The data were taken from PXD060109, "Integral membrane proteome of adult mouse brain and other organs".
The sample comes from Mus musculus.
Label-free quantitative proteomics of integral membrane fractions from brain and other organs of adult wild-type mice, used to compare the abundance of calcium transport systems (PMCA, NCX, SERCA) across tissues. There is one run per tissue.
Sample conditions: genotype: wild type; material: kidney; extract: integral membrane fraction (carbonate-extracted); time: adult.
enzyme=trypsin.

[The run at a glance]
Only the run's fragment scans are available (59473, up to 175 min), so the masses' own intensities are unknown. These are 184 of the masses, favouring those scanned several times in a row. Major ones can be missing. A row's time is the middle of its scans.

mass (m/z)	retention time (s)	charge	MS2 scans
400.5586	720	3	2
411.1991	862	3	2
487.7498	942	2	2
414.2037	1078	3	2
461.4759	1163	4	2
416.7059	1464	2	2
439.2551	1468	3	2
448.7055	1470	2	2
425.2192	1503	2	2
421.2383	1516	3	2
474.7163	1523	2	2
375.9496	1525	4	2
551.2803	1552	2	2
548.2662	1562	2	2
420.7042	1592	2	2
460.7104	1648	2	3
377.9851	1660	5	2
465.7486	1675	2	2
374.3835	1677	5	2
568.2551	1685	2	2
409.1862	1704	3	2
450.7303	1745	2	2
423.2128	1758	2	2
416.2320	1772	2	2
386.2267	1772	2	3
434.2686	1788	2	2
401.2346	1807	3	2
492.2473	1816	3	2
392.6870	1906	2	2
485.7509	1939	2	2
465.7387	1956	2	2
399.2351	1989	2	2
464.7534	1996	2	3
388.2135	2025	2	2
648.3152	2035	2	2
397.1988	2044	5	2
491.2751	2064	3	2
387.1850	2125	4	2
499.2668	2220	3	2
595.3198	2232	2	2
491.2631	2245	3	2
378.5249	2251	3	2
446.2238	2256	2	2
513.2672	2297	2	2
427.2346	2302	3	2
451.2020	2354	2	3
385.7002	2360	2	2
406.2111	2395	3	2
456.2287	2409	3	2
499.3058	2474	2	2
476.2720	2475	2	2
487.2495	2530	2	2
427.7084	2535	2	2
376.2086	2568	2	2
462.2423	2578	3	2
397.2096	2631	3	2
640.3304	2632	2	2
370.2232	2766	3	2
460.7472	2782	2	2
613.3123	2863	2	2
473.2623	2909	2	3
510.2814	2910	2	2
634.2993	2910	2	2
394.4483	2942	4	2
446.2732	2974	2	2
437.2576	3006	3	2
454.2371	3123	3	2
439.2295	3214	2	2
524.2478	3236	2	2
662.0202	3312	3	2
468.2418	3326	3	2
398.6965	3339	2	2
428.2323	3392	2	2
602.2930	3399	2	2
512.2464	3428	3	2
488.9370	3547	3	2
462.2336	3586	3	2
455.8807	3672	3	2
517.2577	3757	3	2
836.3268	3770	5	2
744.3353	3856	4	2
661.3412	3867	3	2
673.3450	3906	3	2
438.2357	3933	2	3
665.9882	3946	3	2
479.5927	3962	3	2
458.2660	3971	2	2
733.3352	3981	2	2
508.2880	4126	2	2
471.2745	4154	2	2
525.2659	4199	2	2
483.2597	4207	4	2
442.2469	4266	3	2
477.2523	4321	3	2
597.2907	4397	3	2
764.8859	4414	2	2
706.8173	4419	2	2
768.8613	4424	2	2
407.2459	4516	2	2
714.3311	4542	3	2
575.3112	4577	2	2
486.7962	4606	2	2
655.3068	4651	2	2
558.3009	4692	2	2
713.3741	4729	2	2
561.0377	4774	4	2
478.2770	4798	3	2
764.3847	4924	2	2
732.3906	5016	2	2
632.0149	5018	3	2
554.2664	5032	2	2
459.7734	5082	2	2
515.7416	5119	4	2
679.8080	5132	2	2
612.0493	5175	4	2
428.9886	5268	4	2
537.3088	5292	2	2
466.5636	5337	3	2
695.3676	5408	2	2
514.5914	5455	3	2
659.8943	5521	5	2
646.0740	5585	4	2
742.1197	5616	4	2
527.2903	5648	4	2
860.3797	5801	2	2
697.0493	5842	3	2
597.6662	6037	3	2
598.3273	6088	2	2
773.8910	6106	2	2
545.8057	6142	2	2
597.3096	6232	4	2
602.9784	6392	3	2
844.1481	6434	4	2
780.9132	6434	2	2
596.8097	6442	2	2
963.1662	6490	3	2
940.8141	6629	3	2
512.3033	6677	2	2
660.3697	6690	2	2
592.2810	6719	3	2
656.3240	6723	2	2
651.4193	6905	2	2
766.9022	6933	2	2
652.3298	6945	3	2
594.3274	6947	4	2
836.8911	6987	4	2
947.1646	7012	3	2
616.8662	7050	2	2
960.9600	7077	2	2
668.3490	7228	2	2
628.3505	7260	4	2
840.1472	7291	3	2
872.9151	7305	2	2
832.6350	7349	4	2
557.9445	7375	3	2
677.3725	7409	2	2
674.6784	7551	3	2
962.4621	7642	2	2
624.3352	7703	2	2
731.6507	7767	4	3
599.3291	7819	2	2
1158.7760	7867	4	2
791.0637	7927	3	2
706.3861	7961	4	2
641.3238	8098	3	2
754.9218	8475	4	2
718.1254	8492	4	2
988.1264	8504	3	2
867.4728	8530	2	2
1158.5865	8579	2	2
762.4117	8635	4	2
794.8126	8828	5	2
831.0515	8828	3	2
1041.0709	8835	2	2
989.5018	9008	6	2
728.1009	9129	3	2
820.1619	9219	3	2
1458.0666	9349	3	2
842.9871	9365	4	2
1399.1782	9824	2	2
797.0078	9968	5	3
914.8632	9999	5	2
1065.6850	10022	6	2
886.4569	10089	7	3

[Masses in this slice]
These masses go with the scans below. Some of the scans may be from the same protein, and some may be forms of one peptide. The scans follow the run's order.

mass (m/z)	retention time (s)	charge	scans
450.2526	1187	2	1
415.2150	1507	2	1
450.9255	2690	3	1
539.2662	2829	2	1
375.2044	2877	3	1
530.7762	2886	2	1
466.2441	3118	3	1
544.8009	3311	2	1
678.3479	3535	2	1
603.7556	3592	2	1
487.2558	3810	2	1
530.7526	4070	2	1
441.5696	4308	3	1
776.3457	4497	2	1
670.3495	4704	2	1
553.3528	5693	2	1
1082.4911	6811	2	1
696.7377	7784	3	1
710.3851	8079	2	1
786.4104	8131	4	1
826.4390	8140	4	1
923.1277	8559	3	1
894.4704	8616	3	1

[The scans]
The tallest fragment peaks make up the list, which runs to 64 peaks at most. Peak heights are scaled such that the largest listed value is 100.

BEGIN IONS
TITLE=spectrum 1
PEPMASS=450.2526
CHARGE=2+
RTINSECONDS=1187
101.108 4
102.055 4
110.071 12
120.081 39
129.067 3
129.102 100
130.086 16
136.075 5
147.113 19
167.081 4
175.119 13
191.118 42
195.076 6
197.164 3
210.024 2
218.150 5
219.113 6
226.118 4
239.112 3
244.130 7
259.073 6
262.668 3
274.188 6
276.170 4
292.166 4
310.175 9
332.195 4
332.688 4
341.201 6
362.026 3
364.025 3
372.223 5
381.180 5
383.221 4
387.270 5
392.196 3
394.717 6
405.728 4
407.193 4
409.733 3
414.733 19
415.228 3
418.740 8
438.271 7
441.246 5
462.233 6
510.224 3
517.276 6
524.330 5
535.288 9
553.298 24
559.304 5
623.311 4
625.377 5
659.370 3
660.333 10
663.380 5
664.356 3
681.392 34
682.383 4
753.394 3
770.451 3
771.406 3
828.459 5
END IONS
Shortlist: {"[+27.9949]-SKKYFAK": "80%", "SK[+27.9949]KYFAK": "5%"}
Same sequence; the site is what is uncertain.
Source protein: Utrophin (Utrn, E9Q6R7)
Marked peaks (best match):
m/z 147.11: y1
m/z 218.15: y2
m/z 244.13: b2
m/z 372.22: b3
m/z 535.29: b4
m/z 753.39: b6
m/z 129.10: y1-H2O
m/z 130.09: y1-NH3
m/z 226.12: b2-H2O
m/z 517.28: b4-H2O
m/z 441.25: precursor-H2O++
m/z 101.11: imm K
m/z 120.08: imm F
m/z 136.08: imm Y

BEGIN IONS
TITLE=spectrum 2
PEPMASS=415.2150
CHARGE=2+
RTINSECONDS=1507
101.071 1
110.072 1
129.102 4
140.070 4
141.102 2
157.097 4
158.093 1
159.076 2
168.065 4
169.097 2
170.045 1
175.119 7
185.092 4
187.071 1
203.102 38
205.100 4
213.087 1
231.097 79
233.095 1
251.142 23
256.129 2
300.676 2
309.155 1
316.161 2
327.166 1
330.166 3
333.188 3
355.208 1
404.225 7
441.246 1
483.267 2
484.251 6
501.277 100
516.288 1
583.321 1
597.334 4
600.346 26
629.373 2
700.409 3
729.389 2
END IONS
Shortlist: {"TMLEAHK": "90%"}
Source protein: Mitochondrial calcium uniporter regulator 1 (Mcur1, Q9CXD6)
Marked peaks:
m/z 355.21: y3
m/z 484.25: y4
m/z 597.33: y5
m/z 233.10: b2
m/z 129.10: y1-H2O
m/z 205.10: a2
m/z 110.07: imm H
Apparently also in the isolation window: TEVPASAR/2 at m/z 415.72, with y1 175.12, b2 231.10, b3 330.17, y3 333.19, y4 404.23, y5 501.28, y6 600.35, y7 729.39

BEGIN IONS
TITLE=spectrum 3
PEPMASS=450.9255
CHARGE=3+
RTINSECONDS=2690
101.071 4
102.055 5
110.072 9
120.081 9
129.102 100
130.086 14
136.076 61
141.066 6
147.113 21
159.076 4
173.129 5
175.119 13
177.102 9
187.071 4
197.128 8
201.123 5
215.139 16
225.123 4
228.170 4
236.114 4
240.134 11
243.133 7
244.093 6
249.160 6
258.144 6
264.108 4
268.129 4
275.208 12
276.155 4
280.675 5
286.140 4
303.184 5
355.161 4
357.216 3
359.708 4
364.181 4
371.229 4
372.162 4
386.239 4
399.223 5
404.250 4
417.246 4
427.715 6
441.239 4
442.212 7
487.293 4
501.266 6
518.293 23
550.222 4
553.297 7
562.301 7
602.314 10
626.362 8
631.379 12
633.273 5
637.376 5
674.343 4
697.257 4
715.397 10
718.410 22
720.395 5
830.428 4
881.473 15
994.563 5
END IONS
Shortlist: {"VKELYSLNEKK": "99%"}
Source protein: Mitochondrial calcium uniporter regulator 1 (Mcur1, Q9CXD6)
Marked peaks:
m/z 147.11: y1
m/z 275.21: y2
m/z 404.25: y3
m/z 518.29: y4
m/z 631.38: y5
m/z 718.41: y6
m/z 359.71: y6++
m/z 881.47: y7
m/z 441.24: y7++
m/z 994.56: y8
m/z 562.30: y9++
m/z 228.17: b2
m/z 357.22: b3
m/z 720.40: b6
m/z 417.25: b7++
m/z 129.10: y1-H2O
m/z 130.09: y1-NH3
m/z 386.24: y3-H2O
m/z 501.27: y4-NH3
m/z 553.30: y9-H2O++
m/z 173.13: int SL-CO
m/z 201.12: int SL
m/z 215.14: int EL-CO
m/z 225.12: int EL-H2O
m/z 240.13: int KE-H2O
m/z 243.13: int EL
m/z 244.09: int NE
m/z 258.14: int KE
m/z 371.23: int KEL
m/z 102.06: imm E
m/z 136.08: imm Y

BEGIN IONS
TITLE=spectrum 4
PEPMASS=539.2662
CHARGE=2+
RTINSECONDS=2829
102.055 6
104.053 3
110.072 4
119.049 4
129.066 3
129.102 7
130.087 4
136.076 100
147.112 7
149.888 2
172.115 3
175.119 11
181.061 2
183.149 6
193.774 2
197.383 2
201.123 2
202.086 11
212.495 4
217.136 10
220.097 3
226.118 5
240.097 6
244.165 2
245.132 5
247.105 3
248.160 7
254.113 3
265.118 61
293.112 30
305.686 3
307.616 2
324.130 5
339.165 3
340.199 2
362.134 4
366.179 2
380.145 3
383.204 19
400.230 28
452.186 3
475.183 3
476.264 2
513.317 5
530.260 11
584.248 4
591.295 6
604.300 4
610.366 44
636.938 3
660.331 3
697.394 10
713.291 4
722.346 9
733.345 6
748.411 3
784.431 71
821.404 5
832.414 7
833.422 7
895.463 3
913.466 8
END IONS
Shortlist: {"QQVMDEVTK": "90%"}
Source protein: Mitochondrial calcium uniporter regulator 1 (Mcur1, Q9CXD6)
Marked peaks:
m/z 147.11: y1
m/z 248.16: y2
m/z 476.26: y4
m/z 591.30: y5
m/z 821.40: y7
m/z 129.10: y1-H2O
m/z 130.09: y1-NH3
m/z 240.10: b2-NH3
m/z 339.17: b3-NH3
m/z 584.25: b5-H2O
m/z 713.29: b6-H2O
m/z 530.26: precursor-H2O++
m/z 102.06: imm E
m/z 104.05: imm M

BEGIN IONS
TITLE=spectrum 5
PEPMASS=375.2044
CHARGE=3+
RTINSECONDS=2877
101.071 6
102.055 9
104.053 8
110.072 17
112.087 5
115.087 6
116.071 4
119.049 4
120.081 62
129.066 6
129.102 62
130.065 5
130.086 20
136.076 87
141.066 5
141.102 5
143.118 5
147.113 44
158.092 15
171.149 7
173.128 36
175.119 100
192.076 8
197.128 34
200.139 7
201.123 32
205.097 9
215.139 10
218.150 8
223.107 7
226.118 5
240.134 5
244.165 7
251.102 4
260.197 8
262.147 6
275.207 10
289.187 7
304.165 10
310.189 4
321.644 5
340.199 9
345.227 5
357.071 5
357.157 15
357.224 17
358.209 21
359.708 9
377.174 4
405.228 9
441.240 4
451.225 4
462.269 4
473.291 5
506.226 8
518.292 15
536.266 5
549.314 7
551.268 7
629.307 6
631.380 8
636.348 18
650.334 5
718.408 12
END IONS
Compared with scan 3, this peptide measures about 227.16 Da lighter. The peaks in common include that scan's y1, y2, y4, y5, y6, y6++ and y7++.
Shortlist: {"ELYSLNEKK": "99%"}
Source protein: Mitochondrial calcium uniporter regulator 1 (Mcur1, Q9CXD6)
Marked peaks:
m/z 147.11: y1
m/z 275.21: y2
m/z 518.29: y4
m/z 631.38: y5
m/z 718.41: y6
m/z 359.71: y6++
m/z 441.24: y7++
m/z 129.10: y1-H2O
m/z 130.09: y1-NH3
m/z 102.06: a1
m/z 215.14: a2
m/z 136.08: imm Y

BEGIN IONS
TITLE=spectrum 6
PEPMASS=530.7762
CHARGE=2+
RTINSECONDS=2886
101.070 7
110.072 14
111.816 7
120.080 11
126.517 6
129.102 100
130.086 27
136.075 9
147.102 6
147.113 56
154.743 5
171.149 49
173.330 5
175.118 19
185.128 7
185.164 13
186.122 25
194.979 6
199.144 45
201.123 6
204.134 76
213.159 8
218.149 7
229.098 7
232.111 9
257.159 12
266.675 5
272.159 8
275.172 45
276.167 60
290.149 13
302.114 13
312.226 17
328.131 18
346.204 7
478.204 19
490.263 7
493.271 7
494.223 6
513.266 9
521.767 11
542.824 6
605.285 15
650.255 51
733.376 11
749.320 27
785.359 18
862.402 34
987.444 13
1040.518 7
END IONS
Shortlist: {"VVLVGDGGC[+57.0215]GK": "99%"}
Source protein: Rho-related GTP-binding protein RhoD (Rhod, P97348)
Marked peaks:
m/z 147.11: y1
m/z 204.13: y2
m/z 478.20: y5
m/z 650.26: y7
m/z 749.32: y8
m/z 862.40: y9
m/z 199.14: b2
m/z 312.23: b3
m/z 129.10: y1-H2O
m/z 130.09: y1-NH3
m/z 186.12: y2-H2O
m/z 171.15: a2
m/z 521.77: precursor-H2O++
m/z 185.16: int VL-CO
m/z 213.16: int VL

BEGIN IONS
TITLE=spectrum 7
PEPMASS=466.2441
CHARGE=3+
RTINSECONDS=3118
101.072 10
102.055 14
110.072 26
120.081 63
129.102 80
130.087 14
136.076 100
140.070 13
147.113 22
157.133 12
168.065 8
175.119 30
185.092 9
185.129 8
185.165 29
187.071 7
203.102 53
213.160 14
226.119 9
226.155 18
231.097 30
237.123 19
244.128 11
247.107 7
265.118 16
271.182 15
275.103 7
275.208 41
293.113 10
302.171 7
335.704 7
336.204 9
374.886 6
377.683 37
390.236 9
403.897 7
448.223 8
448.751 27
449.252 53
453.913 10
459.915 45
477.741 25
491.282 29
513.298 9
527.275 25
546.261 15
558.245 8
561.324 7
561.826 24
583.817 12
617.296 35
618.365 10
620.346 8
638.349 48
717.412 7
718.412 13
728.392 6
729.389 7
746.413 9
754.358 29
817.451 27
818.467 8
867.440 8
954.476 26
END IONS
Shortlist: {"TEIVSLHAQQDR": "99%"}
Source protein: Mitochondrial calcium uniporter regulator 1 (Mcur1, Q9CXD6)
Marked peaks:
m/z 175.12: y1
m/z 546.26: y4
m/z 617.30: y5
m/z 754.36: y6
m/z 377.68: y6++
m/z 867.44: y7
m/z 954.48: y8
m/z 477.74: y8++
m/z 527.28: y9++
m/z 583.82: y10++
m/z 231.10: b2
m/z 203.10: a2
m/z 101.07: imm Q
m/z 102.06: imm E
m/z 110.07: imm H

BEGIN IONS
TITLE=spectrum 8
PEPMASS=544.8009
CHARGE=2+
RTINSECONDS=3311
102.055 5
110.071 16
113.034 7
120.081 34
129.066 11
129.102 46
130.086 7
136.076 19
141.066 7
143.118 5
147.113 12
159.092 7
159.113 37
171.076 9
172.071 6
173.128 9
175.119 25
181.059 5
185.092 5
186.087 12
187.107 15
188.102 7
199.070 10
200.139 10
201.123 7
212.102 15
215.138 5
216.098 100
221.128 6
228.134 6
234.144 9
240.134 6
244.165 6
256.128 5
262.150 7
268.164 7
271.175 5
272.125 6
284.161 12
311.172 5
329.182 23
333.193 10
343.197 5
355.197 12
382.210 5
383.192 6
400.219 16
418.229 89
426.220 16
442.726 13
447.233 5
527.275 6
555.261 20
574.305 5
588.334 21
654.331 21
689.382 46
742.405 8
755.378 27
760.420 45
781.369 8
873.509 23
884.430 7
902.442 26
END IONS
Shortlist: {"TNLATGLPSSK": "99%"}
Source protein: Transmembrane protein 230 (Tmem230, Q8CIB6)
Marked peaks:
m/z 147.11: y1
m/z 234.14: y2
m/z 418.23: y4
m/z 588.33: y6
m/z 689.38: y7
m/z 760.42: y8
m/z 873.51: y9
m/z 216.10: b2
m/z 329.18: b3
m/z 400.22: b4
m/z 129.10: y1-H2O
m/z 130.09: y1-NH3
m/z 742.41: y8-H2O
m/z 199.07: b2-NH3
m/z 311.17: b3-H2O
m/z 382.21: b4-H2O
m/z 383.19: b4-NH3
m/z 188.10: a2
m/z 185.09: int PS
m/z 200.14: int NL-CO
m/z 228.13: int NL
m/z 268.16: int GLP
m/z 272.13: int PSS
m/z 343.20: int LATG
m/z 355.20: int GLPS

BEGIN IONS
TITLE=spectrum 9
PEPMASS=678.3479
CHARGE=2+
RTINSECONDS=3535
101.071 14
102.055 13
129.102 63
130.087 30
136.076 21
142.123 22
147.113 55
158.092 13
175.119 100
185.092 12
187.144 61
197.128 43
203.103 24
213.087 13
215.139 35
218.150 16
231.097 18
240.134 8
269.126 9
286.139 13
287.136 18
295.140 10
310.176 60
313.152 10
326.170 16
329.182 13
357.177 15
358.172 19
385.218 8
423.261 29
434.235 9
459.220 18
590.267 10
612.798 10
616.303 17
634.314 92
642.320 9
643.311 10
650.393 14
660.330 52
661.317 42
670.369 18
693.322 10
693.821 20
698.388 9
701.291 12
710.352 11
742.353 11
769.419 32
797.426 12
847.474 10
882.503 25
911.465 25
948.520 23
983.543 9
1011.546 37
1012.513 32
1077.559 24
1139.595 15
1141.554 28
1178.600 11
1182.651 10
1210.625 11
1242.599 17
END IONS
Shortlist: {"ITETNM[+15.9949]NIIYK": "99%"}
Source protein: Mitochondrial calcium uniporter regulator 1 (Mcur1, Q9CXD6)
Marked peaks:
m/z 147.11: y1
m/z 310.18: y2
m/z 423.26: y3
m/z 650.39: y5
m/z 797.43: y6
m/z 911.47: y7
m/z 1012.51: y8
m/z 1141.55: y9
m/z 1242.60: y10
m/z 215.14: b2
m/z 129.10: y1-H2O
m/z 130.09: y1-NH3
m/z 948.52: y8-CH4SO
m/z 1077.56: y9-CH4SO
m/z 1178.60: y10-CH4SO
m/z 612.80: y10-H2O++
m/z 197.13: b2-H2O
m/z 326.17: b3-H2O
m/z 187.14: a2
m/z 102.06: imm E
m/z 136.08: imm Y

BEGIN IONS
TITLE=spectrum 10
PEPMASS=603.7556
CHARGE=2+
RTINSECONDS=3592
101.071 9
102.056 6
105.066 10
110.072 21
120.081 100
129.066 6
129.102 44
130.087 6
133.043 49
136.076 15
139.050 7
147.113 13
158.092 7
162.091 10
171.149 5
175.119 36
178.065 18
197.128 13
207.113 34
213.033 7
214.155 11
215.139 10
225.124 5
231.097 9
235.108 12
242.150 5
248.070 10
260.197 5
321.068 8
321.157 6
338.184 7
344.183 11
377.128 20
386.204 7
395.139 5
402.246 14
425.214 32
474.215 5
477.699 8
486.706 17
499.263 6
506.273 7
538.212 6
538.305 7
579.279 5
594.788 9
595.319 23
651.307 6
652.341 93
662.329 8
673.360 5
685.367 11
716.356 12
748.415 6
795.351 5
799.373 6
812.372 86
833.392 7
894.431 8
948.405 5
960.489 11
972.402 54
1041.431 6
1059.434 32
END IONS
Shortlist: {"FSC[+57.0215]C[+57.0215]GGISYR": "99%"}
Source protein: Tetraspanin-33 (Tspan33, Q8R3S2)
Marked peaks:
m/z 175.12: y1
m/z 338.18: y2
m/z 425.21: y3
m/z 595.32: y5
m/z 652.34: y6
m/z 812.37: y7
m/z 972.40: y8
m/z 486.71: y8++
m/z 1059.43: y9
m/z 235.11: b2
m/z 395.14: b3
m/z 158.09: y1-NH3
m/z 321.16: y2-NH3
m/z 795.35: y7-NH3
m/z 477.70: y8-H2O++
m/z 1041.43: y9-H2O
m/z 377.13: b3-H2O
m/z 207.11: a2
m/z 248.07: int SC[+57.0215]
m/z 321.07: int C[+57.0215]C[+57.0215]
m/z 120.08: imm F
m/z 133.04: imm C(cam)
m/z 136.08: imm Y

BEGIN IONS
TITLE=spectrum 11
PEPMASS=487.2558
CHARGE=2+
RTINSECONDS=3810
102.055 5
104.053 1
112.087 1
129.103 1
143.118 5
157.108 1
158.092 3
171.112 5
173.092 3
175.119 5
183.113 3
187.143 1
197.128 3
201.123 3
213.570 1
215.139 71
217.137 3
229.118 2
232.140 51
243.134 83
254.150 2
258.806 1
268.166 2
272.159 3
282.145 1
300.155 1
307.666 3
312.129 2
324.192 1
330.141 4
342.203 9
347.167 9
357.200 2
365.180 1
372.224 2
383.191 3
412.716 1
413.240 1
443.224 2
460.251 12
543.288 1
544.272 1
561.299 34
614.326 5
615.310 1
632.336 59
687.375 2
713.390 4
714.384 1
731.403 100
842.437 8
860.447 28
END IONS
Shortlist: no reliable match
A peptide near this m/z would explain some peaks: IEVATLDGR/2 at m/z 487.27, with y1 175.12, y2 232.14, b2 243.13, b3 342.20, y3 347.17, b4 413.24, y4 460.25, y5 561.30, y6 632.34, y7 731.40, y8 860.45

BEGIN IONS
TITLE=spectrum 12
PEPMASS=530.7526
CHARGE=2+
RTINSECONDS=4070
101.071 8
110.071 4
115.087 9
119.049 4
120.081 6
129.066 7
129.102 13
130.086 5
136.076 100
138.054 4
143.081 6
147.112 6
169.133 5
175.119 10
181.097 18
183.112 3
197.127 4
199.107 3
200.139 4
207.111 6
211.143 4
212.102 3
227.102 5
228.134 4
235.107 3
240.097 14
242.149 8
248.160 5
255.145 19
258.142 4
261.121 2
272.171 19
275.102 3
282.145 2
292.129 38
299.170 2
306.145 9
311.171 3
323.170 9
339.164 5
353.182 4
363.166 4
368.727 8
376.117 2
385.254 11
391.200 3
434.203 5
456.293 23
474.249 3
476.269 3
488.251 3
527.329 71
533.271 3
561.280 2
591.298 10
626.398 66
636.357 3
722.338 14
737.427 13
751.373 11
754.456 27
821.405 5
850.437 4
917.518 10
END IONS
Against scan 4, this peptide measures about 17.03 Da lighter. The peaks in common include that scan's y1, y2, y4, y5 and y7.
Shortlist: {"[-17.0265]-QQVMDEVTK": "90%"}
Source protein: Mitochondrial calcium uniporter regulator 1 (Mcur1, Q9CXD6)
Marked peaks:
m/z 147.11: y1
m/z 248.16: y2
m/z 476.27: y4
m/z 591.30: y5
m/z 722.34: y6
m/z 821.41: y7
m/z 240.10: b2
m/z 339.16: b3
m/z 129.10: y1-H2O
m/z 130.09: y1-NH3
m/z 212.10: a2
m/z 311.17: a3
m/z 101.07: imm Q
Apparently also in the isolation window: AAYQVAALPR/2 at m/z 530.30, with b2 143.08, y1 175.12, y2 272.17, b3 306.15, y3 385.25, b4 434.20, y4 456.29, y5 527.33, b5 533.27, y6 626.40, y7 754.46, y8 917.52

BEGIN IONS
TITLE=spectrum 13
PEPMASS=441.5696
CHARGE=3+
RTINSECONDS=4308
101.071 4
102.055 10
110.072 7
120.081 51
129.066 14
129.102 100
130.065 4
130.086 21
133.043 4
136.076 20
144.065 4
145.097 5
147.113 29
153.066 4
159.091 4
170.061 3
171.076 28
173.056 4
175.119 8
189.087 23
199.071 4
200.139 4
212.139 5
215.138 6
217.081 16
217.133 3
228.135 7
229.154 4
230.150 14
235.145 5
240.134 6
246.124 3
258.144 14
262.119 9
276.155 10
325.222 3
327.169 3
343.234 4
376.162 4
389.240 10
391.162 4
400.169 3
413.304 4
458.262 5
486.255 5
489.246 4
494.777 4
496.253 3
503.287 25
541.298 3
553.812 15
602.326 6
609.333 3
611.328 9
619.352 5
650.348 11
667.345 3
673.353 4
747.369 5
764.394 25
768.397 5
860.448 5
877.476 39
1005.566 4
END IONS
Shortlist: {"TDTKLNFNLEK": "99%"}
Source protein: Mitochondrial calcium uniporter regulator 1 (Mcur1, Q9CXD6)
Marked peaks:
m/z 147.11: y1
m/z 276.16: y2
m/z 389.24: y3
m/z 503.29: y4
m/z 650.35: y5
m/z 764.39: y6
m/z 877.48: y7
m/z 1005.57: y8
m/z 553.81: y9++
m/z 611.33: y10++
m/z 217.08: b2
m/z 673.35: b6
m/z 129.10: y1-H2O
m/z 130.09: y1-NH3
m/z 258.14: y2-H2O
m/z 486.26: y4-NH3
m/z 747.37: y6-NH3
m/z 860.45: y7-NH3
m/z 494.78: y8-NH3++
m/z 602.33: y10-H2O++
m/z 199.07: b2-H2O
m/z 541.30: b5-H2O
m/z 189.09: a2
m/z 200.14: int LN-CO
m/z 212.14: int TK-H2O
m/z 228.14: int LN
m/z 230.15: int TK
m/z 262.12: int NF
m/z 325.22: int TKL-H2O
m/z 343.23: int TKL
m/z 376.16: int NFN
m/z 458.26: int DTKL
m/z 489.25: int LNFN
m/z 102.06: imm E
m/z 120.08: imm F

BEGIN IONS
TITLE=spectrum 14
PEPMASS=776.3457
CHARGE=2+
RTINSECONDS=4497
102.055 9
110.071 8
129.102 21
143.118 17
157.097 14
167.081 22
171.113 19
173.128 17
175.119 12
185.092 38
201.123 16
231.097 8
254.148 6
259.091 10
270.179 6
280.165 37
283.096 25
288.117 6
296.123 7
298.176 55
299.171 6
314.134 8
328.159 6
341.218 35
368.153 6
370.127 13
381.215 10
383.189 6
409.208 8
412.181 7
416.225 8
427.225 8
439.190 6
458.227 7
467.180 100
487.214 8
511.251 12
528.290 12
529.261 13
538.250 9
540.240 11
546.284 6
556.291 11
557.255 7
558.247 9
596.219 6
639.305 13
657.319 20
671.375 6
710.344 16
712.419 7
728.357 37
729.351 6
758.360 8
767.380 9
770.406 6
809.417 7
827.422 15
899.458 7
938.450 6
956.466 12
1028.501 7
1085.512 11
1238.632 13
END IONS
Shortlist: {"AVTEGAQAVEEPSIC[+47.9847]": "85%"}
Source protein: NADH-ubiquinone oxidoreductase 75 kDa subunit, mitochondrial (Ndufs1, Q91VD9)
Marked peaks:
m/z 283.10: y2
m/z 370.13: y3
m/z 467.18: y4
m/z 596.22: y5
m/z 171.11: b2
m/z 458.23: b5
m/z 529.26: b6
m/z 657.32: b7
m/z 728.36: b8
m/z 827.42: b9
m/z 956.47: b10
m/z 1085.51: b11
m/z 254.15: b3-H2O
m/z 383.19: b4-H2O
m/z 511.25: b6-H2O
m/z 639.31: b7-H2O
m/z 710.34: b8-H2O
m/z 809.42: b9-H2O
m/z 938.45: b10-H2O
m/z 143.12: a2
m/z 157.10: int PS-CO
m/z 167.08: int PS-H2O
m/z 173.13: int VT-CO
m/z 185.09: int PS
m/z 201.12: int VT
m/z 231.10: int TE
m/z 259.09: int EE
m/z 280.17: int PSI-H2O
m/z 288.12: int TEG
m/z 296.12: int EPS-H2O
m/z 298.18: int PSI
m/z 299.17: int QAV
m/z 314.13: int EPS
m/z 328.16: int GAQA
m/z 102.06: imm E

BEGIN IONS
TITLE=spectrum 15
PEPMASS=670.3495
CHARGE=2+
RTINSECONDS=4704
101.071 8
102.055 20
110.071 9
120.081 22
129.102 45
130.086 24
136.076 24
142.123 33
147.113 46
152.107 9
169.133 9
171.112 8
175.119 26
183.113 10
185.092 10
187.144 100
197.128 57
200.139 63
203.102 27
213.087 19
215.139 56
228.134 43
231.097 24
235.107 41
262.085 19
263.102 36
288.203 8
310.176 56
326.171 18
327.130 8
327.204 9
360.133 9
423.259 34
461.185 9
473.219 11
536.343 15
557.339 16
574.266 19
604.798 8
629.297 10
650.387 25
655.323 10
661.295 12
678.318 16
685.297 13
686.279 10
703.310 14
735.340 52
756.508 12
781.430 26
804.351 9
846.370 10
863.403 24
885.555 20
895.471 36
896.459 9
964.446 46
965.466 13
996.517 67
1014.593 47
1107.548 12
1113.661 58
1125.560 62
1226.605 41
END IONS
Relative to scan 9, this peptide measures about 16.00 Da lighter. Shared peaks include that scan's b2, y1, y2, y3 and y5. Shifted by that mass: scan 9's y6 to 781.43, y7 to 895.47, y8 to 996.52, y9 to 1125.56, y10 to 1226.61.
Shortlist: {"ITETNMNIIYK": "99%"}
Source protein: Mitochondrial calcium uniporter regulator 1 (Mcur1, Q9CXD6)
Marked peaks:
m/z 147.11: y1
m/z 310.18: y2
m/z 423.26: y3
m/z 536.34: y4
m/z 650.39: y5
m/z 781.43: y6
m/z 895.47: y7
m/z 996.52: y8
m/z 1125.56: y9
m/z 1226.61: y10
m/z 215.14: b2
m/z 804.35: b7
m/z 129.10: y1-H2O
m/z 130.09: y1-NH3
m/z 1107.55: y9-H2O
m/z 604.80: y10-H2O++
m/z 197.13: b2-H2O
m/z 326.17: b3-H2O
m/z 187.14: a2
m/z 203.10: int TE-CO
m/z 213.09: int TE-H2O
m/z 231.10: int TE
m/z 360.13: int NMN
m/z 473.22: int NMNI
m/z 102.06: imm E
m/z 136.08: imm Y
Apparently also in the isolation window: NIVEEQLVLKR/2 at m/z 670.90, with y1 175.12, b2 228.13, b3 327.20, y6 756.51, y7 885.56, y8 1014.59, y9 1113.66

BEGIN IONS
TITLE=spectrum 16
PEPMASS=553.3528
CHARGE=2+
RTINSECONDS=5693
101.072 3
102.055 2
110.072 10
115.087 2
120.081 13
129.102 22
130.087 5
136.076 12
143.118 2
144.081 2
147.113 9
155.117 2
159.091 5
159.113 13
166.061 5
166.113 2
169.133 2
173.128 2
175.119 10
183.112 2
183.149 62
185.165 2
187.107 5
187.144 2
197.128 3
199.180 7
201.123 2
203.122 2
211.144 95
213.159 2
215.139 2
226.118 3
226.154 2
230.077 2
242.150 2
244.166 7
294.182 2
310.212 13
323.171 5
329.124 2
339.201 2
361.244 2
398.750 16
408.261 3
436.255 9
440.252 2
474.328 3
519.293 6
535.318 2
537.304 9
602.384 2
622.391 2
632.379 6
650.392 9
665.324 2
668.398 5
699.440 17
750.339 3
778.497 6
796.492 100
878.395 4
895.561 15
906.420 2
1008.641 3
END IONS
Shortlist: {"PLVPPQLTIK": "99%"}
Source protein: NADH-ubiquinone oxidoreductase 75 kDa subunit, mitochondrial (Ndufs1, Q91VD9)
Marked peaks:
m/z 147.11: y1
m/z 361.24: y3
m/z 474.33: y4
m/z 602.38: y5
m/z 699.44: y6
m/z 796.49: y7
m/z 398.75: y7++
m/z 895.56: y8
m/z 1008.64: y9
m/z 211.14: b2
m/z 310.21: b3
m/z 632.38: b6
m/z 129.10: y1-H2O
m/z 130.09: y1-NH3
m/z 183.15: a2
m/z 169.13: int VP-CO
m/z 185.17: int LV-CO
m/z 187.14: int LT-CO
m/z 197.13: int VP
m/z 213.16: int LV
m/z 215.14: int LT
m/z 226.12: int PQ
m/z 242.15: int QL
m/z 294.18: int VPP
m/z 323.17: int PPQ
m/z 339.20: int PQL
m/z 436.26: int PPQL
m/z 440.25: int PQLT
m/z 537.30: int PPQLT
m/z 101.07: imm Q

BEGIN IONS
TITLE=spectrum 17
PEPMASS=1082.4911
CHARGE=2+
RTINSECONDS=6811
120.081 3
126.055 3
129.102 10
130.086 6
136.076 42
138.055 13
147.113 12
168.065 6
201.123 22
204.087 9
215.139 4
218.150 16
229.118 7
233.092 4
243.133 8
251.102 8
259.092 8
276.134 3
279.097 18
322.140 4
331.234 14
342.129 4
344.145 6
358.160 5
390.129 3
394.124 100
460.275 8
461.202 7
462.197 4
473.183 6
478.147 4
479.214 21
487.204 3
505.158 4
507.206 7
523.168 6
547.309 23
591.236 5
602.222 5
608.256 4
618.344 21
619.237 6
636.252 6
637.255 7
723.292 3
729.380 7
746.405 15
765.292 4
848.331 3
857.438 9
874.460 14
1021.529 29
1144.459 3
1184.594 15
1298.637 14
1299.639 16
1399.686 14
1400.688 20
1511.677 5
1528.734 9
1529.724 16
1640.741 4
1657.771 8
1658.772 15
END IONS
Shortlist: {"YDDIEETNYFQQASELAK": "99%"}
Source protein: NADH-ubiquinone oxidoreductase 75 kDa subunit, mitochondrial (Ndufs1, Q91VD9)
Marked peaks:
m/z 147.11: y1
m/z 218.15: y2
m/z 331.23: y3
m/z 460.28: y4
m/z 547.31: y5
m/z 618.34: y6
m/z 746.41: y7
m/z 874.46: y8
m/z 1021.53: y9
m/z 1184.59: y10
m/z 1298.64: y11
m/z 1399.69: y12
m/z 1528.73: y13
m/z 1657.77: y14
m/z 279.10: b2
m/z 394.12: b3
m/z 507.21: b4
m/z 636.25: b5
m/z 765.29: b6
m/z 129.10: y1-H2O
m/z 130.09: y1-NH3
m/z 201.12: y2-NH3
m/z 729.38: y7-NH3
m/z 857.44: y8-NH3
m/z 1640.74: y14-NH3
m/z 848.33: b7-H2O
m/z 251.10: a2
m/z 479.21: a4
m/z 608.26: a5
m/z 215.14: int IE-CO
m/z 229.12: int DI
m/z 243.13: int IE
m/z 259.09: int EE
m/z 276.13: int FQ
m/z 344.15: int DDI
m/z 358.16: int DIE
m/z 487.20: int DIEE
m/z 120.08: imm F
m/z 136.08: imm Y
m/z 1299.64: y11 isotope
m/z 1400.69: y12 isotope
m/z 1529.72: y13 isotope
m/z 1658.77: y14 isotope

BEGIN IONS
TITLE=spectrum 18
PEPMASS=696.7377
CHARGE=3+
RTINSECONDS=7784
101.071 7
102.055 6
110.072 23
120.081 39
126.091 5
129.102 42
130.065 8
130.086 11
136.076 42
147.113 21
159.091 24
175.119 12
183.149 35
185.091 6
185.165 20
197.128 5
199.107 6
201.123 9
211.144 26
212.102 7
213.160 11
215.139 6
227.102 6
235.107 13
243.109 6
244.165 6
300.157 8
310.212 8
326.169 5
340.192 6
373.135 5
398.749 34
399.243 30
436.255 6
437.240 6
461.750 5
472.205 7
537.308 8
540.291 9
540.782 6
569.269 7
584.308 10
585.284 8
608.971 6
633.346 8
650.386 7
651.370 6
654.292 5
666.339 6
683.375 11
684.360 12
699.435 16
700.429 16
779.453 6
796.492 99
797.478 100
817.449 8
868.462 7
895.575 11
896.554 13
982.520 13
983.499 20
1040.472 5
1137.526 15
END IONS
Relative to scan 16, the neutral mass is about 982.50 Da heavier. Shared peaks include that scan's y1, y6, y7, y7++ and y8.
Shortlist: {"LVN[+0.9840]QEVLADPLVPPQLTIK": "60%", "LVNQ[+0.9840]EVLADPLVPPQLTIK": "30%", "LVNQEVLADPLVPPQ[+0.9840]LTIK": "5%"}
Same sequence; the site is what is uncertain.
Source protein: NADH-ubiquinone oxidoreductase 75 kDa subunit, mitochondrial (Ndufs1, Q91VD9)
Marked peaks (best match):
m/z 147.11: y1
m/z 699.44: y6
m/z 796.49: y7
m/z 398.75: y7++
m/z 895.58: y8
m/z 213.16: b2
m/z 585.28: b5
m/z 684.36: b6
m/z 868.46: b8
m/z 983.50: b9
m/z 129.10: y1-H2O
m/z 130.09: y1-NH3
m/z 779.45: y7-NH3
m/z 666.34: b6-H2O
m/z 185.17: a2
m/z 300.16: int LAD
m/z 310.21: int PLV
m/z 326.17: int DPL
m/z 373.14: int N[+0.9840]QE
m/z 436.26: int PPQL
m/z 472.21: int VN[+0.9840]QE
m/z 650.39: int PPQLTI
m/z 101.07: imm Q
m/z 102.06: imm E

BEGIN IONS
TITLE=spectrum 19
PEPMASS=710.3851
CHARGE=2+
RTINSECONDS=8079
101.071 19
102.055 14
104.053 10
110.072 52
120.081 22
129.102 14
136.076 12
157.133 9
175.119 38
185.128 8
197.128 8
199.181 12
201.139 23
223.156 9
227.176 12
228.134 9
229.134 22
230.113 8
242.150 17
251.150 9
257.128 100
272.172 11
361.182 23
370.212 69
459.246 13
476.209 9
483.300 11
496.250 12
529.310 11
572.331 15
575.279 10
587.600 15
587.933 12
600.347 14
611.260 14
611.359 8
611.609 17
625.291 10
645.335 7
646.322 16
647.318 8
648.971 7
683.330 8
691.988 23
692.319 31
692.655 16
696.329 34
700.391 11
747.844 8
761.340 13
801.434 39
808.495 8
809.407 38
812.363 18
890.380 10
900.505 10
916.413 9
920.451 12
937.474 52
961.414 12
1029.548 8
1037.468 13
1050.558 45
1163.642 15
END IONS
Shortlist: {"QGLAIQIMPSFSK": "70%", "QGALIQIMPSFSK": "15%"}
Two adjacent residues could be the other way round.
Source protein: Fancg protein (Fancg, Q80X51), if the peptide is right
Marked peaks (best match):
m/z 696.33: y6
m/z 809.41: y7
m/z 937.47: y8
m/z 1050.56: y9
m/z 370.21: b4
m/z 483.30: b5
m/z 611.36: b6
m/z 129.10: y1-H2O
m/z 920.45: y8-NH3
m/z 101.07: a1
m/z 242.15: int GLA
m/z 104.05: imm M
m/z 120.08: imm F
Apparently also in the isolation window: IILQGSPVVQMAEDAVDGER/3 at m/z 709.70, with y1 175.12, b2 227.18, y3 361.18, y4 476.21, y7 761.34, y8 890.38, y9 961.41

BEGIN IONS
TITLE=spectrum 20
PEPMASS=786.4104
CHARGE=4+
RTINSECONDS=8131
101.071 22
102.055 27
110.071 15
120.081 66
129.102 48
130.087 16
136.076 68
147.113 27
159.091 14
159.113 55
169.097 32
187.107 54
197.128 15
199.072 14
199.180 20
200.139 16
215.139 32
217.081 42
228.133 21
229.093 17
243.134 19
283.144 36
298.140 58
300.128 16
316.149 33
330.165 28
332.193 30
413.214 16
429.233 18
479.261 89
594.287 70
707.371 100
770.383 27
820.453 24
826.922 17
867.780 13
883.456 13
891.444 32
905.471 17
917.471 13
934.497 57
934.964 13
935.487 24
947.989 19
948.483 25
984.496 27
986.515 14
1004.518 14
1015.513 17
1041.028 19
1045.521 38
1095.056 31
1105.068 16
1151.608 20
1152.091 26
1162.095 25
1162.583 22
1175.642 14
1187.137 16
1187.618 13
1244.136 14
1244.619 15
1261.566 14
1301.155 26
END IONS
Shortlist: {"VSEIINNAIVHYRDDLDLQNLIDFGQK": "99%"}
Source protein: Tetraspanin-33 (Tspan33, Q8R3S2)
Marked peaks:
m/z 147.11: y1
m/z 332.19: y3
m/z 479.26: y4
m/z 594.29: y5
m/z 707.37: y6
m/z 820.45: y7
m/z 934.50: y8
m/z 1175.64: y10
m/z 1045.52: y17++
m/z 1095.06: y18++
m/z 1151.61: y19++
m/z 1244.14: y21++
m/z 1301.16: y22++
m/z 867.78: y22+++
m/z 905.47: y23+++
m/z 187.11: b2
m/z 316.15: b3
m/z 429.23: b4
m/z 984.50: b17++
m/z 1041.03: b18++
m/z 1105.07: b19++
m/z 1162.10: b20++
m/z 129.10: y1-H2O
m/z 130.09: y1-NH3
m/z 917.47: y8-NH3
m/z 169.10: b2-H2O
m/z 298.14: b3-H2O
m/z 159.11: a2
m/z 199.07: int SE-H2O
m/z 200.14: int IN-CO
m/z 215.14: int EI-CO
m/z 217.08: int SE
m/z 228.13: int IN
m/z 229.09: int NN
m/z 243.13: int EI
m/z 300.13: int NNA
m/z 330.17: int SEI
m/z 413.21: int INNA
m/z 101.07: imm Q
m/z 102.06: imm E
m/z 110.07: imm H
m/z 120.08: imm F
m/z 136.08: imm Y

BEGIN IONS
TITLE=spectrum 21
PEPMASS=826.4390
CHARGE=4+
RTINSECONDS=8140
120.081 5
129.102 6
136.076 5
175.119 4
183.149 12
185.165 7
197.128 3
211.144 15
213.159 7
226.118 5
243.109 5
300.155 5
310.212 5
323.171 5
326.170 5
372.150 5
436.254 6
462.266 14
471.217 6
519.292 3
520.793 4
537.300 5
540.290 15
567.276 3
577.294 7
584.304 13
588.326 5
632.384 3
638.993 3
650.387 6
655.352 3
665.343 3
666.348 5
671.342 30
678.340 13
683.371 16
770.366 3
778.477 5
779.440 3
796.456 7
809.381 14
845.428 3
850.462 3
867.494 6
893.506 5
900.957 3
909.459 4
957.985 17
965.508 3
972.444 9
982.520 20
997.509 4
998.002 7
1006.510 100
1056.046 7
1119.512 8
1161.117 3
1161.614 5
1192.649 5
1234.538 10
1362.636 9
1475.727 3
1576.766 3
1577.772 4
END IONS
Shortlist: {"LVNQEVLADPLVPPQLTIKDFYMTDSISR": "99%"}
Source protein: NADH-ubiquinone oxidoreductase 75 kDa subunit, mitochondrial (Ndufs1, Q91VD9)
Marked peaks:
m/z 175.12: y1
m/z 462.27: y4
m/z 577.29: y5
m/z 678.34: y6
m/z 809.38: y7
m/z 972.44: y8
m/z 1119.51: y9
m/z 1234.54: y10
m/z 1362.64: y11
m/z 1475.73: y12
m/z 1576.77: y13
m/z 845.43: y14++
m/z 909.46: y15++
m/z 957.99: y16++
m/z 638.99: y16+++
m/z 1006.51: y17++
m/z 671.34: y17+++
m/z 1056.05: y18++
m/z 1161.12: y20++
m/z 213.16: b2
m/z 584.30: b5
m/z 683.37: b6
m/z 796.46: b7
m/z 867.49: b8
m/z 982.52: b9
m/z 1192.65: b11
m/z 997.51: y17-H2O++
m/z 998.00: y17-NH3++
m/z 567.28: b5-NH3
m/z 666.35: b6-NH3
m/z 850.46: b8-NH3
m/z 185.17: a2
m/z 183.15: int PL-CO
m/z 197.13: int VP
m/z 211.14: int PL
m/z 226.12: int PQ
m/z 243.11: int NQ
m/z 300.16: int LAD
m/z 310.21: int PLV
m/z 323.17: int PPQ
m/z 326.17: int DPL
m/z 372.15: int NQE
m/z 436.25: int PPQL
m/z 471.22: int VNQE
m/z 537.30: int PPQLT
m/z 650.39: int PPQLTI
m/z 120.08: imm F
m/z 136.08: imm Y
m/z 1161.61: y20++ isotope
m/z 1577.77: y13 isotope

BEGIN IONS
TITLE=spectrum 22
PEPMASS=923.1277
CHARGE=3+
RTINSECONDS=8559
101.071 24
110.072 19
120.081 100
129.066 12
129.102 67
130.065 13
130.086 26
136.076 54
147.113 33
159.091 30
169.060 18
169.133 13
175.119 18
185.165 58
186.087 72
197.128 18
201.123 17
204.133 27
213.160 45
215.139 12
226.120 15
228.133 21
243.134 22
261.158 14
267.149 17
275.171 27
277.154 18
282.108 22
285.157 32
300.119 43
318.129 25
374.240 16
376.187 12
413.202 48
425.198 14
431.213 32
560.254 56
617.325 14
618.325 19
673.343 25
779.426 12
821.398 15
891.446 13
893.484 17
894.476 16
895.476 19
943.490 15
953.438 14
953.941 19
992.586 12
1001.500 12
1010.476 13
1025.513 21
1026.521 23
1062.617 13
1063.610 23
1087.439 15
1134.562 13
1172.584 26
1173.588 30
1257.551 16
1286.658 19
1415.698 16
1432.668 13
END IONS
Shortlist: {"VIFFELILDNMGEEVQGQEDWKK": "55%"}
Source protein: Transmembrane emp24 domain-containing protein 5 (Tmed5, Q9CXE7), if the peptide is right
Marked peaks:
m/z 147.11: y1
m/z 1432.67: y12
m/z 953.44: y16++
m/z 213.16: b2
m/z 129.10: y1-H2O
m/z 130.09: y1-NH3
m/z 618.33: b5-H2O
m/z 185.17: a2
m/z 285.16: int VQG
m/z 101.07: imm Q
m/z 120.08: imm F
m/z 159.09: imm W
m/z 953.94: y16++ isotope

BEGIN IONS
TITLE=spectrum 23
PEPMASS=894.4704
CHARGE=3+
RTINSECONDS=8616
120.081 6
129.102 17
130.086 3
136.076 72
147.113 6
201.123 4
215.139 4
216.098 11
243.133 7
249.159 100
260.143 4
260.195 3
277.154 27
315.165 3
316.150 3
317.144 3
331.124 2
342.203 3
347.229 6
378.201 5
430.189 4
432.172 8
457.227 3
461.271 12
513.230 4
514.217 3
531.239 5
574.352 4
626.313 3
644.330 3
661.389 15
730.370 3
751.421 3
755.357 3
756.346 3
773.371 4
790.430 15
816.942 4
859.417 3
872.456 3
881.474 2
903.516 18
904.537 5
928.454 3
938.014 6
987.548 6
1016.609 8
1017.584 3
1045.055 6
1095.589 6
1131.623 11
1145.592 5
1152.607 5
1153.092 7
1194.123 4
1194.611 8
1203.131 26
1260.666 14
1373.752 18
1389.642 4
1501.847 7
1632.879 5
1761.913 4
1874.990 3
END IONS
Shortlist: {"YITNTDVLEMKLEDILESINSIK": "99%"}
Source protein: Transmembrane emp24 domain-containing protein 5 (Tmed5, Q9CXE7)
Marked peaks:
m/z 147.11: y1
m/z 260.20: y2
m/z 347.23: y3
m/z 461.27: y4
m/z 574.35: y5
m/z 661.39: y6
m/z 790.43: y7
m/z 903.52: y8
m/z 1016.61: y9
m/z 1131.62: y10
m/z 1260.67: y11
m/z 1373.75: y12
m/z 1501.85: y13
m/z 751.42: y13++
m/z 1632.88: y14
m/z 816.94: y14++
m/z 1761.91: y15
m/z 881.47: y15++
m/z 1874.99: y16
m/z 938.01: y16++
m/z 987.55: y17++
m/z 1045.06: y18++
m/z 1095.59: y19++
m/z 1152.61: y20++
m/z 1203.13: y21++
m/z 277.15: b2
m/z 378.20: b3
m/z 129.10: y1-H2O
m/z 130.09: y1-NH3
m/z 872.46: y15-H2O++
m/z 1194.12: y21-H2O++
m/z 1194.61: y21-NH3++
m/z 249.16: a2
m/z 201.12: int SI
m/z 215.14: int IT
m/z 216.10: int TN
m/z 243.13: int LE
m/z 260.14: int MK
m/z 315.17: int SIN
m/z 316.15: int TDV
m/z 317.14: int TNT
m/z 331.12: int NTD
m/z 342.20: int VLE
m/z 432.17: int TNTD
m/z 457.23: int DVLE
m/z 136.08: imm Y

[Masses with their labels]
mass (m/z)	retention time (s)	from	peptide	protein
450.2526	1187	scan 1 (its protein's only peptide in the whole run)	[+27.9949]-SKKYFAK (site uncertain)	Utrn (rests on one peptide)
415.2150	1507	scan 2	TMLEAHK	Mcur1
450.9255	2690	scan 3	VKELYSLNEKK	Mcur1
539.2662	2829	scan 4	QQVMDEVTK	Mcur1
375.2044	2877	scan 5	ELYSLNEKK	Mcur1
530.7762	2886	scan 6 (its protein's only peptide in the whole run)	VVLVGDGGC[+57.0215]GK	Rhod (rests on one peptide)
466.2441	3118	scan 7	TEIVSLHAQQDR	Mcur1
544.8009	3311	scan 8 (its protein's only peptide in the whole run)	TNLATGLPSSK	Tmem230 (rests on one peptide)
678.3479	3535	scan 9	ITETNM[+15.9949]NIIYK	Mcur1
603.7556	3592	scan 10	FSC[+57.0215]C[+57.0215]GGISYR	Tspan33
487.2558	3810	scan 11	unknown	-
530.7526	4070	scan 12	[-17.0265]-QQVMDEVTK	Mcur1
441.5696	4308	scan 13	TDTKLNFNLEK	Mcur1
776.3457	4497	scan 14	AVTEGAQAVEEPSIC[+47.9847]	Ndufs1
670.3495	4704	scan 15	ITETNMNIIYK	Mcur1
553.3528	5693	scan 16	PLVPPQLTIK	Ndufs1
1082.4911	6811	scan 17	YDDIEETNYFQQASELAK	Ndufs1
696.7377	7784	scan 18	LVN[+0.9840]QEVLADPLVPPQLTIK (site uncertain)	Ndufs1
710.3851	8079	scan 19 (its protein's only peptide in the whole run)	QGLAIQIMPSFSK (uncertain)	Fancg, if the peptide is right (rests on one peptide)
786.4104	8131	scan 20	VSEIINNAIVHYRDDLDLQNLIDFGQK	Tspan33
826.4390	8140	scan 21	LVNQEVLADPLVPPQLTIKDFYMTDSISR	Ndufs1
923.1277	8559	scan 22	VIFFELILDNMGEEVQGQEDWKK (uncertain)	Tmed5, if the peptide is right
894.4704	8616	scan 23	YITNTDVLEMKLEDILESINSIK	Tmed5

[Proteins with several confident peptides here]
- Scans 2, 3, 4, 5, 7, 9, 12, 13 and 15: 7 peptides of Mitochondrial calcium uniporter regulator 1 (Mcur1, Q9CXD6). These scans cover residues 176-186, 239-247, 250-260, 263-273, 279-290 and 308-314 of its 340 residues.
- Scans 10 and 20: 2 peptides of Tetraspanin-33 (Tspan33, Q8R3S2). These scans cover residues 126-152 and 154-163 of its 283 residues.
- Scans 14, 16, 17, 18 and 21: 5 peptides of NADH-ubiquinone oxidoreductase 75 kDa subunit, mitochondrial (Ndufs1, Q91VD9). These scans cover residues 656-702 and 713-727 of its 727 residues.